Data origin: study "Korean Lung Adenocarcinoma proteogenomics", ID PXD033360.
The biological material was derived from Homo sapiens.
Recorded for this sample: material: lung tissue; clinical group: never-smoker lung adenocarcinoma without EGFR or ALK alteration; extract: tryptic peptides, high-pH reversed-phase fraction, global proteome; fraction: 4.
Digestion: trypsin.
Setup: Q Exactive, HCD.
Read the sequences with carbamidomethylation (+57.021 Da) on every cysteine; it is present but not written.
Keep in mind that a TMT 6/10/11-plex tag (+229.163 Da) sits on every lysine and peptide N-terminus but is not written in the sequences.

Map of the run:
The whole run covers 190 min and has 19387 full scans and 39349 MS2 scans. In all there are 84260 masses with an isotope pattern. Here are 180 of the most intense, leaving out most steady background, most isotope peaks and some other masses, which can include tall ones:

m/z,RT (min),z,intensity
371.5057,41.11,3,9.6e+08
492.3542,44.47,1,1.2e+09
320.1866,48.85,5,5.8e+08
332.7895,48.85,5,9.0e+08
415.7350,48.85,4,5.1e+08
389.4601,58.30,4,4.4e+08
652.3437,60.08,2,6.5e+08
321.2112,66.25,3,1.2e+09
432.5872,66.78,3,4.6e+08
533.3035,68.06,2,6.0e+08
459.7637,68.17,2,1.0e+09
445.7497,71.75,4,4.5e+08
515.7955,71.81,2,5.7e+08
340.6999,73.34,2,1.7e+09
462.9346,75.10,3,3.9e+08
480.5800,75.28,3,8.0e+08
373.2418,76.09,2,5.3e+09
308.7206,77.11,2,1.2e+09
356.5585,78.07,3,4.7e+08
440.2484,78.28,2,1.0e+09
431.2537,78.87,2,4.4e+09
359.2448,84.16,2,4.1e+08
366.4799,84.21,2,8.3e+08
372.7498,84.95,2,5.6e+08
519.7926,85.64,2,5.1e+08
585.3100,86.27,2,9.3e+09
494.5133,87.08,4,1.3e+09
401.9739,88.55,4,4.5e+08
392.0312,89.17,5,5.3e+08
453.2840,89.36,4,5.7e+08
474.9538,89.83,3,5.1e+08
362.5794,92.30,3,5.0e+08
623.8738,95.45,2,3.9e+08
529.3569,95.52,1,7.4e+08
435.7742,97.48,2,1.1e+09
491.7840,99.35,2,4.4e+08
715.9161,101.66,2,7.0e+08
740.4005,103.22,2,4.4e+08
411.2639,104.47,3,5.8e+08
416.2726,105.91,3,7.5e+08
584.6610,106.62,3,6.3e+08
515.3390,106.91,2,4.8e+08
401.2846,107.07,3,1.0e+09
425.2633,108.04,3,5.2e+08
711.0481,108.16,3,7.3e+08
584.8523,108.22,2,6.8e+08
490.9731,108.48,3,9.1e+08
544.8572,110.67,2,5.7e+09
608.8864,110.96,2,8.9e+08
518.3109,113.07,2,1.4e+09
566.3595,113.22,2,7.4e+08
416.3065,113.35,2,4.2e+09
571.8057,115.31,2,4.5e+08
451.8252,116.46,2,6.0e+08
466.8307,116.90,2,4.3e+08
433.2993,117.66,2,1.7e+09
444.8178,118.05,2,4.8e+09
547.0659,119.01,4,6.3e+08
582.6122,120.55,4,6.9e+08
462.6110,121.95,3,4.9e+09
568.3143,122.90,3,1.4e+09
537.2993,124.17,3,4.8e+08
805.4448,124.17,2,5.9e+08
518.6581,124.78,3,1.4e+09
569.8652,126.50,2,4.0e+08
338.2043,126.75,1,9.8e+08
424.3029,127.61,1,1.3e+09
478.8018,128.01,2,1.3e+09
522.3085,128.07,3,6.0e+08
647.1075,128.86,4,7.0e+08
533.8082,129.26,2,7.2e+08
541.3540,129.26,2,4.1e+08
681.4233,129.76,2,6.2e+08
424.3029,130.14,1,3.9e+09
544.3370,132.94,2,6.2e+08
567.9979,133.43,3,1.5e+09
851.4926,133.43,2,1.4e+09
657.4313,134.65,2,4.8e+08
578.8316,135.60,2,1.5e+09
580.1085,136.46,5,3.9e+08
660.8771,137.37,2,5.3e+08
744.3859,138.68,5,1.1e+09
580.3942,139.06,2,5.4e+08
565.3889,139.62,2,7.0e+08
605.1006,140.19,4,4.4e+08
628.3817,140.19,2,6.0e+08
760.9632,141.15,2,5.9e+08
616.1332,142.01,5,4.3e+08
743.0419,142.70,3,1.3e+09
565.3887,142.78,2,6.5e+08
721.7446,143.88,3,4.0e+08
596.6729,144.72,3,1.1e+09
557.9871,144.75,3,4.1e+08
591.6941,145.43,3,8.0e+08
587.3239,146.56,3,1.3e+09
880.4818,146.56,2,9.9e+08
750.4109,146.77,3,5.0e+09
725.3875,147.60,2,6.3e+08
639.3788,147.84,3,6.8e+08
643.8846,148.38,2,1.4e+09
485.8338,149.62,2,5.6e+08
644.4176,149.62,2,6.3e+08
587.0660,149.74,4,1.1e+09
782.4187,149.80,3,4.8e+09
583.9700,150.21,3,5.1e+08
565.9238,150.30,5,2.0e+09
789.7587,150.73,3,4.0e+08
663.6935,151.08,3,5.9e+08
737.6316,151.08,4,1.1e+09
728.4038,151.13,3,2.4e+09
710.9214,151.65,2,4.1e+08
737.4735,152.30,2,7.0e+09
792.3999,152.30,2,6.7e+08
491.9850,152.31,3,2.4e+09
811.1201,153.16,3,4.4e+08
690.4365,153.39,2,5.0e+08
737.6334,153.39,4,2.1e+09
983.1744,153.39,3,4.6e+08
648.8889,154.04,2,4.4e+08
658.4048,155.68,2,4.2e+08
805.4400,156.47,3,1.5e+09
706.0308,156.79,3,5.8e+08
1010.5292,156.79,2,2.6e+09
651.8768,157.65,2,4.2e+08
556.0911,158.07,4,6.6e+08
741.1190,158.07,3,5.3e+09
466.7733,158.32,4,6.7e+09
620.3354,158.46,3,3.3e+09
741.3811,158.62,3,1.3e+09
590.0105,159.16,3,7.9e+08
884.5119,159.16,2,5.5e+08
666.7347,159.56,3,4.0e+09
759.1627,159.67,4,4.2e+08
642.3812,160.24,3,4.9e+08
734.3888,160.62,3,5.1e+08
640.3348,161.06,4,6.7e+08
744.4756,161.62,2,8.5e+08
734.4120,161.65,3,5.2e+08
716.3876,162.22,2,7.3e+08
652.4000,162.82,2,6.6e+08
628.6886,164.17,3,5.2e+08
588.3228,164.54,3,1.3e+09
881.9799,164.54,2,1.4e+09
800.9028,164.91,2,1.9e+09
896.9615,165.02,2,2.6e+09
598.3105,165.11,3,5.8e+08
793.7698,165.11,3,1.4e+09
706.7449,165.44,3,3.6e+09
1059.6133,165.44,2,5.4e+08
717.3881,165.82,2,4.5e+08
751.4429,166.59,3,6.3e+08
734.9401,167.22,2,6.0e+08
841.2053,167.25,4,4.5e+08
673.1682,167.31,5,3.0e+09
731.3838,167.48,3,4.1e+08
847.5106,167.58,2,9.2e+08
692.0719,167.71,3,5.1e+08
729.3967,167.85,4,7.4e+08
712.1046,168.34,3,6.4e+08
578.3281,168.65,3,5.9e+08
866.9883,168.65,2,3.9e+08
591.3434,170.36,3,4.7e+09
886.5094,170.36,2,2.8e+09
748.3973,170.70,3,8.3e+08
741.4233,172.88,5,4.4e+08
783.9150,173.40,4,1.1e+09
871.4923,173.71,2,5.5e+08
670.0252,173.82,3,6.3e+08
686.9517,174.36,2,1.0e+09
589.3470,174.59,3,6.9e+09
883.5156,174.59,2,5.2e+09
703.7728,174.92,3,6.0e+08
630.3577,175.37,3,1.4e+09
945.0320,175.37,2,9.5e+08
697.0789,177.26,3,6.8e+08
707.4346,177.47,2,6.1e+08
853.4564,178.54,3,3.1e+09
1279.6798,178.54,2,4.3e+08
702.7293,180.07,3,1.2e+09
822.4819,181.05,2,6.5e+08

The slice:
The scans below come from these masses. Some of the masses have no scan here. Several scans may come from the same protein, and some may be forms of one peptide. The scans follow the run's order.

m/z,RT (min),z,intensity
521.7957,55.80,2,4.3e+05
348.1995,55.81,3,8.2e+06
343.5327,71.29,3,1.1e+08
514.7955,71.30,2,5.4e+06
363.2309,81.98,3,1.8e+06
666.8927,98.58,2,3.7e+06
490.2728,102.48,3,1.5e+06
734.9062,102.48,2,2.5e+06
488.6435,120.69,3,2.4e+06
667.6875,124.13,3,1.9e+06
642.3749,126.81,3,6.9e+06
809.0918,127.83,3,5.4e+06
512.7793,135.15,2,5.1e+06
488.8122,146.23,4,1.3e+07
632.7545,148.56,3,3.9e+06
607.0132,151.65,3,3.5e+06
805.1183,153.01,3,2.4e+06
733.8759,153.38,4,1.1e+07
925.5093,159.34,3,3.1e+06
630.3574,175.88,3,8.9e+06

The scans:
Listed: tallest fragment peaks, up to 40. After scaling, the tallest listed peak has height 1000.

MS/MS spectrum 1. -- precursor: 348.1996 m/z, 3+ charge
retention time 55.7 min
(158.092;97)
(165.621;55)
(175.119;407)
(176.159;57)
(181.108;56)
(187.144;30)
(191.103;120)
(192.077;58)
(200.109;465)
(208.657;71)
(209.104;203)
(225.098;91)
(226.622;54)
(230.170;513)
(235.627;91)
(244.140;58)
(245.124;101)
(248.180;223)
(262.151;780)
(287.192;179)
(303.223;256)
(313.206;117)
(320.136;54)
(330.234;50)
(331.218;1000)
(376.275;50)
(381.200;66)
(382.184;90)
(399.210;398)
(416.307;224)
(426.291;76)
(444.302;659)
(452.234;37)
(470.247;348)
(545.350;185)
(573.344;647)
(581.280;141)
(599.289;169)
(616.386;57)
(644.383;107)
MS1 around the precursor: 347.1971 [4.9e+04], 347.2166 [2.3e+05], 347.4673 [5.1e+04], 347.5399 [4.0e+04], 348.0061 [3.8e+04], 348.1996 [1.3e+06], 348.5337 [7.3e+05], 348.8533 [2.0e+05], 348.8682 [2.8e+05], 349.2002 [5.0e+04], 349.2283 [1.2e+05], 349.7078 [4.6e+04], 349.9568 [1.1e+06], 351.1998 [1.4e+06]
Potential peptides:
1. TIEAHSR (confident)
Peak labels:
y1-17	158.092
y1	175.119
int AH-28	181.108
y3-18^2	191.103
y3^2	200.109
int AH	209.104
int HS	225.098
y4-18^2	226.622
tag ion	230.170
y4^2	235.627
y2-18	244.140
y2-17	245.124
y2	262.151
a1	303.223
b1	331.218
y3-18	381.200
y3-17	382.184
y3	399.210
a2	416.307
b2-18	426.291
b2	444.302
y4-18	452.234
y4	470.247
a3	545.350
b3	573.344
y5-18	581.280
y5	599.289
a4	616.386
b4	644.383

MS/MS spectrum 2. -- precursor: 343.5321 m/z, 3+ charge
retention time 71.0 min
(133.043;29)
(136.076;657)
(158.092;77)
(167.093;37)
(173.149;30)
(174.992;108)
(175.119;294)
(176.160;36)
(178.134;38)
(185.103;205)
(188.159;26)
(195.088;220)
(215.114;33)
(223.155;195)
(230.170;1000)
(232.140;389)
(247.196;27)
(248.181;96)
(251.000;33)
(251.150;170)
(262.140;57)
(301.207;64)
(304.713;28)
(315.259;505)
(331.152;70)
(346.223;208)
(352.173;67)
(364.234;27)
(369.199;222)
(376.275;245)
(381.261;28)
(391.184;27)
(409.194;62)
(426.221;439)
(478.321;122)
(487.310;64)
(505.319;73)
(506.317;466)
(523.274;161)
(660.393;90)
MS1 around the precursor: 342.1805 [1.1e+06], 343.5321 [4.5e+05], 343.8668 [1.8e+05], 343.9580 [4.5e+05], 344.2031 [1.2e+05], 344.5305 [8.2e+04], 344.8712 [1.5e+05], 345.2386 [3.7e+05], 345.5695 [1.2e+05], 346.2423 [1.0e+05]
Potential peptides:
1. IYPGHGR (confident)
Peak labels:
imm(Y)	136.076
y1-17	158.092
int GH-28	167.093
y1	175.119
y3^2	185.103
int GH	195.088
y2-17	215.114
tag ion	230.170
y2	232.140
y5^2	262.140
a1	315.259
y3-17	352.173
y3	369.199
y4-17	409.194
y4	426.221
a2	478.321
b2	506.317
y5	523.274
b4	660.393

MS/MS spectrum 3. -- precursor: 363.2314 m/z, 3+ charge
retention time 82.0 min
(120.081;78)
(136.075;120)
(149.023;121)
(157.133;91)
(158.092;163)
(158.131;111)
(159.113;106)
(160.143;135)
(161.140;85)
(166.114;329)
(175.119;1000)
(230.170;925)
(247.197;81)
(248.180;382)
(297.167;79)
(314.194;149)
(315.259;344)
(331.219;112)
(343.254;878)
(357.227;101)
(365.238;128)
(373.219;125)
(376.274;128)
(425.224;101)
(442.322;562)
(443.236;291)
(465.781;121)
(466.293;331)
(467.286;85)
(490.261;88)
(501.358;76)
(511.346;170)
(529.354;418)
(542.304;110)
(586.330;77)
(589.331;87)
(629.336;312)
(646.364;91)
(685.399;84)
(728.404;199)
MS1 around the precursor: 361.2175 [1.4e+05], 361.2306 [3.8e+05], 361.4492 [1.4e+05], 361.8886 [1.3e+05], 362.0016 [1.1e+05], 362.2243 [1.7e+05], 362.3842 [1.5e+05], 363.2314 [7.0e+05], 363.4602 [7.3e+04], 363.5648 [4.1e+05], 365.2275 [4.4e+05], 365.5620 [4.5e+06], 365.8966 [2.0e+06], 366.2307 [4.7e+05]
Potential peptides:
1. IVSVERR (confident)
Peak labels:
y1-17	158.092
y2^2	166.114
y1	175.119
tag ion	230.170
y2-17	314.194
a1	315.259
y2	331.219
b1	343.254
p-18^3	357.227
y6^2	373.219
b2	442.322
y3-17	443.236
a3	501.358
b3-18	511.346
b3	529.354
y4-17	542.304
y5-17	629.336
y5	646.364
y6-17	728.404

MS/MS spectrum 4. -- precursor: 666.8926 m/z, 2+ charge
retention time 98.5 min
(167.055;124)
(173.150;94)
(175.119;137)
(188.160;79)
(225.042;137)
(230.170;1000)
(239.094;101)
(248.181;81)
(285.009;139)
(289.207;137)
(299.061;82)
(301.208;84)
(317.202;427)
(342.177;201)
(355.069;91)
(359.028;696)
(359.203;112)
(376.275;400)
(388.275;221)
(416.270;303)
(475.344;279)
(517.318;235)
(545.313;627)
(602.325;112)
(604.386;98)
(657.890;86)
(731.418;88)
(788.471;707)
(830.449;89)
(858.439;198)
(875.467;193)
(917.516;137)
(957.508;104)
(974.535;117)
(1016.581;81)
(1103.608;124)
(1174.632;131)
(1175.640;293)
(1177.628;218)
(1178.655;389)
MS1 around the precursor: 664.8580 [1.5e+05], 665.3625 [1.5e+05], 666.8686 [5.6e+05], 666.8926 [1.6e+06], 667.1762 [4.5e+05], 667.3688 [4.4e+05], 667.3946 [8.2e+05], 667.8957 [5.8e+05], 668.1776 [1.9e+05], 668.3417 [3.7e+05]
Potential peptides:
1. SVEPSEVK (confident)
Peak labels:
tag ion	230.170
a1	289.207
b1	317.202
y1	376.275
a2	388.275
b2	416.270
y2	475.344
a3	517.318
b3	545.313
y3	604.386
p-18^2	657.890
y5	788.471
a6	830.449
b6	858.439
y6	917.516
b7	957.508
y7	1016.581
Probable second peptide in the scan: ASTLESGVPSR, charge 2, m/z 666.87; its peaks: y1 175.119, y3 359.203, y6 602.325, b5 731.418, b7 875.467, b8 974.535

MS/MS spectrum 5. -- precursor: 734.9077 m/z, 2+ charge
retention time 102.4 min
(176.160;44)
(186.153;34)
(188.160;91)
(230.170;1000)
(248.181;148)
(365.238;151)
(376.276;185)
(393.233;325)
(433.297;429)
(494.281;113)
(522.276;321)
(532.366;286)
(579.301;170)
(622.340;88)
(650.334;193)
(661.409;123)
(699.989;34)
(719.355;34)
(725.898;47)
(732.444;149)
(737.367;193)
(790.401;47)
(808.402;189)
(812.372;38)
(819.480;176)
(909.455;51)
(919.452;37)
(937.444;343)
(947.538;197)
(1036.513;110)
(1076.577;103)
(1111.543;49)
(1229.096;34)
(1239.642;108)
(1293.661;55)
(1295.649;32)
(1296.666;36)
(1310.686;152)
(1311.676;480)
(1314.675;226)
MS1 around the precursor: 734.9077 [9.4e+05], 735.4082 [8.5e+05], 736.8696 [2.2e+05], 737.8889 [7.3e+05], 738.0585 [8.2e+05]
Potential peptides:
1. YEGASAEVGK (confident)
Peak labels:
tag ion	230.170
a1	365.238
y1	376.276
b1	393.233
y2	433.297
a2	494.281
b2	522.276
y3	532.366
b3	579.301
a4	622.340
b4	650.334
y4	661.409
b5-18	719.355
p-18^2	725.898
y5	732.444
b5	737.367
b6-18	790.401
b6	808.402
y6	819.480
a7	909.455
b7	937.444
y8	947.538
b8	1036.513
y9	1076.577

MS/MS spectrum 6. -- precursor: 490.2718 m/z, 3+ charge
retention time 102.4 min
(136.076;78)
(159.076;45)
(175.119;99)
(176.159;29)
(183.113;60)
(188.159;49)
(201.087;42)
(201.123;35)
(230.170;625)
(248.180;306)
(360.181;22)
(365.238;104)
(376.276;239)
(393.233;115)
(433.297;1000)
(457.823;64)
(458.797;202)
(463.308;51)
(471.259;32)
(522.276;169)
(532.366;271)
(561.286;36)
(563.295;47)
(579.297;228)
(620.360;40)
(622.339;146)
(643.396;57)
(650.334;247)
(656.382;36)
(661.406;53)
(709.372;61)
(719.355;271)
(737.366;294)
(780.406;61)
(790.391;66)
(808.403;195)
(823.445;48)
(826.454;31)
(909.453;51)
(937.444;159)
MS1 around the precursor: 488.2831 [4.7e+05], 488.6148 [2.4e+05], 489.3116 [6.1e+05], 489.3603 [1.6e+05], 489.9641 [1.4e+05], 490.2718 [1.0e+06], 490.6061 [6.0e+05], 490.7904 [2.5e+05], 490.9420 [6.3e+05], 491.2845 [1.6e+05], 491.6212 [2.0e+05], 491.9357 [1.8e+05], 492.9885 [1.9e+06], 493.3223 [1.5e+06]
Same neutral mass as scan 5, in a different charge state and at about the same time. Shared peaks include scan 5's b4, b5, b6, b7, y1, y2, y3 and y4.
Potential peptides:
1. YEGASAEVGK (confident)
Peak labels:
imm(Y)	136.076
int AS	159.076
int AE	201.087
tag ion	230.170
a1	365.238
y1	376.276
b1	393.233
y2	433.297
b2	522.276
y3	532.366
b3-18	561.286
b3	579.297
a4	622.339
y4-18	643.396
b4	650.334
y4	661.406
a5	709.372
b5-18	719.355
b5	737.366
a6	780.406
b6-18	790.391
b6	808.403
a7	909.453
b7	937.444

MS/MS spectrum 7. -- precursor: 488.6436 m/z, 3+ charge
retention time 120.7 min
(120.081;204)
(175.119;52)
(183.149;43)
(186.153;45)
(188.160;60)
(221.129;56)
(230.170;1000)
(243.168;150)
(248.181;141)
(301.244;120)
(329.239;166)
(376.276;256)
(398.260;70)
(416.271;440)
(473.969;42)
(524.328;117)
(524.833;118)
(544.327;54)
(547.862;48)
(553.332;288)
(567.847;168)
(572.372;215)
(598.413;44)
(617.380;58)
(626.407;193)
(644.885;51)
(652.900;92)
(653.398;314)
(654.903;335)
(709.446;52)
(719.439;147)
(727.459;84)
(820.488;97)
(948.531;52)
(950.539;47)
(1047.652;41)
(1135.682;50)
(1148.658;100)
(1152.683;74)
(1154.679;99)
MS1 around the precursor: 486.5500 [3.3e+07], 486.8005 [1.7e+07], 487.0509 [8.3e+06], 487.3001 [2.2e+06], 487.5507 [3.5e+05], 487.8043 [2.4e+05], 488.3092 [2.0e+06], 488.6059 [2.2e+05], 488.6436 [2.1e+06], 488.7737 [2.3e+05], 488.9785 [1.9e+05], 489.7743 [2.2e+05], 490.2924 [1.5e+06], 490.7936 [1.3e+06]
Potential peptides:
1. VSPLTFGRK with an M+1 precursor (confident)
Peak labels:
imm(F)	120.081
tag ion	230.170
a1	301.244
b1	329.239
y1	376.276
b2-18	398.260
b2	416.271
y7^2	524.328
y7^2 M+1	524.833
b8^2	544.327
y8^2	567.847
y3-17	572.372
a4	598.413
b4	626.407
b5-18	709.446
y4-17	719.439
b5	727.459
y5-17	820.488
y7	1047.652

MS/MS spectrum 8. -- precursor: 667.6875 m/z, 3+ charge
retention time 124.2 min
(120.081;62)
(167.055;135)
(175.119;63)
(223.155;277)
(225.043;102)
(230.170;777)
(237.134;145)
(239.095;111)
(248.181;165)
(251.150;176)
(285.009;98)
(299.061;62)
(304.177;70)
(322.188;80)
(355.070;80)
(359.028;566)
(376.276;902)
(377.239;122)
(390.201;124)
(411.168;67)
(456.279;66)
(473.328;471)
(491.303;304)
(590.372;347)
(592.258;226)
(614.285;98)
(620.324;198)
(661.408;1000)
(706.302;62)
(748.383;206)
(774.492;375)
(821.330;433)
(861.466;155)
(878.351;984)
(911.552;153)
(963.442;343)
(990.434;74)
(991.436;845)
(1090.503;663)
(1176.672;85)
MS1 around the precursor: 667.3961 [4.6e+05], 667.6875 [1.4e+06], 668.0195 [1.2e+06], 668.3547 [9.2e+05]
Potential peptides:
1. CSDNDGIVHIAVDK (confident)
Peak labels:
int HI-28	223.155
tag ion	230.170
int VH	237.134
int HI	251.150
int HIA	322.188
y1	376.276
b1	390.201
y6^2	456.279
y2	491.303
y3	590.372
b3	592.258
b9^2	614.285
y4	661.408
b4	706.302
y5	774.492
b5	821.330
b6	878.351
y6	911.552
a7	963.442
b7	991.436
b8	1090.503

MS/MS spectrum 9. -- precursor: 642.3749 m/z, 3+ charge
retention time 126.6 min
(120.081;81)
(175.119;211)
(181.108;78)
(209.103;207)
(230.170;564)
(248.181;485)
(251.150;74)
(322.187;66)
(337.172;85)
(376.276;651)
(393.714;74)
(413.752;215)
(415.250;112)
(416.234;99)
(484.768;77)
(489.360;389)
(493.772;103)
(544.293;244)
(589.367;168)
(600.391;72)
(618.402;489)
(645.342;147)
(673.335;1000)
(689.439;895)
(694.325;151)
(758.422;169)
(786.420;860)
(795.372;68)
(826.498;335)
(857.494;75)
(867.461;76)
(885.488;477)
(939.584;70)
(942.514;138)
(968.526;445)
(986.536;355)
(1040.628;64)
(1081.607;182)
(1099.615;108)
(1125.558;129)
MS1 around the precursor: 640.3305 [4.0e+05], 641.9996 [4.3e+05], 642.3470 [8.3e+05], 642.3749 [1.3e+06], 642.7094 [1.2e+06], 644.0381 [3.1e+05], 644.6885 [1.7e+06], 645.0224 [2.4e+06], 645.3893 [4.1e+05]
Potential peptides:
1. GQEEIVTLHAEIK (confident)
Peak labels:
int HA-28	181.108
int HA	209.103
tag ion	230.170
int LH	251.150
int LHA	322.187
y1	376.276
y5^2	413.752
b2	415.250
y2	489.360
b3	544.293
y3-18	600.391
y3	618.402
a4	645.342
b4	673.335
y4	689.439
a5	758.422
b5	786.420
y5	826.498
a6	857.494
b6	885.488
y6	939.584
b7-18	968.526
b7	986.536
y7	1040.628
b8-18	1081.607
b8	1099.615
Probable second peptide in the scan: ADYDTLSLR, charge 2, m/z 641.85; its peaks: y1 175.119, b2 416.234, y5 589.367, b4 694.325, b5 795.372, y7 867.461

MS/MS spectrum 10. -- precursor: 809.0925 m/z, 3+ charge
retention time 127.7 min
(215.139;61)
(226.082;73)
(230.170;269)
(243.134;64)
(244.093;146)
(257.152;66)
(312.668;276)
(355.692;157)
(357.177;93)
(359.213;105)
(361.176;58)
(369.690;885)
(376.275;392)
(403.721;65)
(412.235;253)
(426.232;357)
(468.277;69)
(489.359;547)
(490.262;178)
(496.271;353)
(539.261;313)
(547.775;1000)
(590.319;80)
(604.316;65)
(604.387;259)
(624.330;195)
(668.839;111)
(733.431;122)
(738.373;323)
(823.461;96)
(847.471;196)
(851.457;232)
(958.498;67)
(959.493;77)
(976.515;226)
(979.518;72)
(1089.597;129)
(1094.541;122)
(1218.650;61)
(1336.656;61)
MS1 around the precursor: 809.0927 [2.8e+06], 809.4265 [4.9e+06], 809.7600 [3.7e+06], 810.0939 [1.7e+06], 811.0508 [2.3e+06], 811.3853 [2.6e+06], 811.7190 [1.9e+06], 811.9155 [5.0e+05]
Potential peptides:
1. EHQNIQDLEIENEDLK (confident)
Peak labels:
int LE-28	215.139
tag ion	230.170
int LE	243.134
int QD	244.093
b3^2	312.668
int IQD	357.177
b1	359.213
b4-17^2	361.176
b4^2	369.690
y1	376.275
b5^2	426.232
a2	468.277
y2	489.359
b6^2	490.262
b2	496.271
b7-17^2	539.261
b7^2	547.775
b8^2	604.316
y3	604.387
b3	624.330
b9^2	668.839
y4	733.431
b4	738.373
a5	823.461
y5	847.471
b5	851.457
y6-18	958.498
y6-17	959.493
y6	976.515
b6	979.518
y7	1089.597
b7	1094.541
y8	1218.650

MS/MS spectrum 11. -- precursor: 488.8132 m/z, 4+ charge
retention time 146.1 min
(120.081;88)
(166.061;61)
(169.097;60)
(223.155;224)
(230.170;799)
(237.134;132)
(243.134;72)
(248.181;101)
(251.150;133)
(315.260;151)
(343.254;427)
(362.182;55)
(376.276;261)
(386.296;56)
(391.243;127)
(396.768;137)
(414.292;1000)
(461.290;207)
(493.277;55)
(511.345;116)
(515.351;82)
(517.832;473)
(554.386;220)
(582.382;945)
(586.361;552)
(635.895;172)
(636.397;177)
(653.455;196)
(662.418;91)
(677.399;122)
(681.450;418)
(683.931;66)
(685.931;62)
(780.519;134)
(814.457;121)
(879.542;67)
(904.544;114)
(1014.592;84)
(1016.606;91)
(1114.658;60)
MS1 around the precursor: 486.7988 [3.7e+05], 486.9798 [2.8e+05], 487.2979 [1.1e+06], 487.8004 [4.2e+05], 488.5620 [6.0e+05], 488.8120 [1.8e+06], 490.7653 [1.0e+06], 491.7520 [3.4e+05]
Potential peptides:
1. IAPAVVHIELFRK with an M+1 precursor (confident)
Peak labels:
imm(F)	120.081
int AP	169.097
int HI-28	223.155
tag ion	230.170
int VH	237.134
int IE	243.134
int HI	251.150
a1	315.260
b1	343.254
y1	376.276
a2	386.296
y7^3	391.243
y4^2	396.768
b2	414.292
y5^2	461.290
int HIEL	493.277
b3	511.345
y2-17	515.351
y6^2	517.832
a4	554.386
b4	582.382
y7^2	586.361
y8^2	635.895
y8^2 M+1	636.397
a5	653.455
y3-17	662.418
b5	681.450
b6	780.519
y5-17	904.544

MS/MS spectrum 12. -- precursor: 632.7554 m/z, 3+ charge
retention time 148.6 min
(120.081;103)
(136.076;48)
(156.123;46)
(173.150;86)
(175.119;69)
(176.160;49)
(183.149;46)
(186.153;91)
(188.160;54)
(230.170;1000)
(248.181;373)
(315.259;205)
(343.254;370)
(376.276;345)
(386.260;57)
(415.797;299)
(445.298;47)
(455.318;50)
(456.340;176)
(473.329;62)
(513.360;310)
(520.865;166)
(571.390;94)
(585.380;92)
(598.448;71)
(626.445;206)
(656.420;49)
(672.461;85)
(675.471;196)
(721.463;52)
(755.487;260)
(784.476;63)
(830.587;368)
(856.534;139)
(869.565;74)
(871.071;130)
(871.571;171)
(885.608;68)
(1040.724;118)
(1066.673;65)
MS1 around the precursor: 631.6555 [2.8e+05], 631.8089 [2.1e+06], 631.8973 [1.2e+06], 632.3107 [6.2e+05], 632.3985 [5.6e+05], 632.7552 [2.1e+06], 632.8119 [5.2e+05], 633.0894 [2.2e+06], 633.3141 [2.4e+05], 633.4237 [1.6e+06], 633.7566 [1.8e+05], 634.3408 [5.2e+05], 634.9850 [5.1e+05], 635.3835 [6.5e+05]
Potential peptides:
1. LLGIETPLPKK (confident)
Peak labels:
tag ion	230.170
a1	315.259
b1	343.254
y1	376.276
y3^2	415.797
int PK	455.318
b2	456.340
b3	513.360
y5^2	520.865
y6^2	571.390
a4	598.448
b4	626.445
b5	755.487
y3	830.587
b6	856.534
y5	1040.724
b8	1066.673

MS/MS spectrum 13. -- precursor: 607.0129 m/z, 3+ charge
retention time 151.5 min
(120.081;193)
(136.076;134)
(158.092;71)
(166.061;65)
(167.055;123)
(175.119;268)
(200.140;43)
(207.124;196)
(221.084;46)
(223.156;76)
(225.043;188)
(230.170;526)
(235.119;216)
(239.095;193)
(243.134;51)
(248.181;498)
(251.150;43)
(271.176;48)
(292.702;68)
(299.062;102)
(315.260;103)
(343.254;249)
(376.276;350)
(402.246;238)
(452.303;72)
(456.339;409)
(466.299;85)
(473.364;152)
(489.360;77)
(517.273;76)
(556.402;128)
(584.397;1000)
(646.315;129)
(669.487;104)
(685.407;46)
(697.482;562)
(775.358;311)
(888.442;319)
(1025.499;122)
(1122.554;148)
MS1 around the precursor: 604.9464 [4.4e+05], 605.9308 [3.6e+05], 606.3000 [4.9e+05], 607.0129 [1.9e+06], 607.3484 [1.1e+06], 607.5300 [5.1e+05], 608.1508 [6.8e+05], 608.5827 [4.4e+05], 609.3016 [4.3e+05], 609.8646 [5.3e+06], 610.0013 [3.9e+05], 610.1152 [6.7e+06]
Potential peptides:
1. LLQLPHIEEDNLR (confident)
Peak labels:
y1-17	158.092
y1	175.119
int PH-28	207.124
int HI-28	223.156
tag ion	230.170
int PH	235.119
int IE	243.134
int HI	251.150
y2-17	271.176
a1	315.260
b1	343.254
y3	402.246
b2	456.339
b6^2	466.299
y4	517.273
a3	556.402
b3	584.397
y5	646.315
a4	669.487
b4	697.482
y6	775.358
y7	888.442
y8	1025.499
y9	1122.554

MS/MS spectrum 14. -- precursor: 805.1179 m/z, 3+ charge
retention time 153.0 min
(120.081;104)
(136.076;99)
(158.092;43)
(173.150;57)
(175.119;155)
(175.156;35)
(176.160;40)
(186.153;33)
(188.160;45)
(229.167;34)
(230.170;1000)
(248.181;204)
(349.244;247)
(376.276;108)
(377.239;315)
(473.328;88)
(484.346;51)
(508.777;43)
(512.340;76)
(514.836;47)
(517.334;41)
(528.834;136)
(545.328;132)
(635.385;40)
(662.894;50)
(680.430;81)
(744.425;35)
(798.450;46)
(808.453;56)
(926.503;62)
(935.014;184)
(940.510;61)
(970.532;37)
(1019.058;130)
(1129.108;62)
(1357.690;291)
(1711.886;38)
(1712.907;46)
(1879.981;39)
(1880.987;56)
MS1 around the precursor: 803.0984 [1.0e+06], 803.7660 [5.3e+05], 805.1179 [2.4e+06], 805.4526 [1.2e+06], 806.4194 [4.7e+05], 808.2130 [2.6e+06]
Potential peptides:
1. FPAPGKPGNYQYTVFLR (confident)
Peak labels:
imm(F)	120.081
imm(Y)	136.076
y1-17	158.092
y1	175.119
tag ion	230.170
a1	349.244
b1	377.239
int PGK	512.340
a3	517.334
b6^2	528.834
b3	545.328
y5	635.385
b9^2	662.894
int PAPGK	680.430
b10^2	744.425
y6	798.450
b11^2	808.453
y7	926.503
y14^2	935.014
b13^2	940.510
y15^2	970.532
y16^2	1019.058
y11	1357.690

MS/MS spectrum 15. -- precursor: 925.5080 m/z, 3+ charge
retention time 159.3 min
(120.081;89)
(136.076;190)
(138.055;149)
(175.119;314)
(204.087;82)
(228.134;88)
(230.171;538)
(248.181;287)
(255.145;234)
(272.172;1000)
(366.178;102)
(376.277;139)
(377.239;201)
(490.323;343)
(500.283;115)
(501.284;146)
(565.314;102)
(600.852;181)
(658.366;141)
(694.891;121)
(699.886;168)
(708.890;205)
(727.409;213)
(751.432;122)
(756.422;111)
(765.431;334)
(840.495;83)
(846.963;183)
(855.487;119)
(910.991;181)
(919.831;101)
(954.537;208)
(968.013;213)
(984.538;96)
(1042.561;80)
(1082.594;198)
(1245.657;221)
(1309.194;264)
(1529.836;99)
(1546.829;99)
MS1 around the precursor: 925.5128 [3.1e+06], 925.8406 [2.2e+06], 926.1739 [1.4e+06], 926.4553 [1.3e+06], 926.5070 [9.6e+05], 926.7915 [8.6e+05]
Potential peptides:
1. FIPREEQVSTLYQNINLVEPR (confident)
Peak labels:
imm(F)	120.081
imm(Y)	136.076
y1	175.119
int QV	228.134
tag ion	230.171
y2-17	255.145
y2	272.172
b1	377.239
b2	490.323
y4	500.283
b6^2	501.284
b7^2	565.314
b9^2	658.366
b10-18^2	699.886
b10^2	708.890
y6	727.409
b11-18^2	756.422
b11^2	765.431
y7	840.495
b12^2	846.963
b5-17	855.487
b13^2	910.991
p-17^3	919.831
y8	954.537
b14^2	968.013
b6-17	984.538
y9	1082.594
y10	1245.657
y13	1546.829

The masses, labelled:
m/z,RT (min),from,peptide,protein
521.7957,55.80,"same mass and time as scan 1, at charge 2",TIEAHSR,DPYSL2
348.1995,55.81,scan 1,TIEAHSR,DPYSL2
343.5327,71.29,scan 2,IYPGHGR,RPL24
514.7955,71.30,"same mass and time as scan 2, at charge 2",IYPGHGR,RPL24
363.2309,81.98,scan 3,IVSVERR,CAVIN2
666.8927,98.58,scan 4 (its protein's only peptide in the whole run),SVEPSEVK,RSRC1 (rests on one peptide)
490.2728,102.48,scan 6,YEGASAEVGK,UACA
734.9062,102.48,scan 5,YEGASAEVGK,UACA
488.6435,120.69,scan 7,VSPLTFGRK with an M+1 precursor,CAVIN2
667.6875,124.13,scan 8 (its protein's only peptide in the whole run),CSDNDGIVHIAVDK,LEMD3 (rests on one peptide)
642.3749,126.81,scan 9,GQEEIVTLHAEIK,UACA
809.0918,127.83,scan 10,EHQNIQDLEIENEDLK,UACA
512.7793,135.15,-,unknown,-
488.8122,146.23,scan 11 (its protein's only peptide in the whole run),IAPAVVHIELFRK with an M+1 precursor,HTRA1 (rests on one peptide)
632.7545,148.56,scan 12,LLGIETPLPKK,ICAM1
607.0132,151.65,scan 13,LLQLPHIEEDNLR,SEC63
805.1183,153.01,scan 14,FPAPGKPGNYQYTVFLR,SEC63
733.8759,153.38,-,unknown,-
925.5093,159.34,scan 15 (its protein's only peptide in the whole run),FIPREEQVSTLYQNINLVEPR,RASEF (rests on one peptide)
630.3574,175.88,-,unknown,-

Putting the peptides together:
- Scans 3 and 7: 2 peptides of Caveolae-associated protein 2 (CAVIN2, O95810). These scans cover residues 262-268 and 292-300 of its 425 residues.
- Scans 5, 6, 9 and 10: 3 peptides of Uveal autoantigen with coiled-coil domains and ankyrin repeats (UACA, Q9BZF9). These scans cover residues 292-307, 553-562 and 956-968 of its 1416 residues.
- Scans 13 and 14: 2 peptides of Translocation protein SEC63 homolog (SEC63, Q9UGP8). These scans cover residues 384-396 and 683-699 of its 760 residues.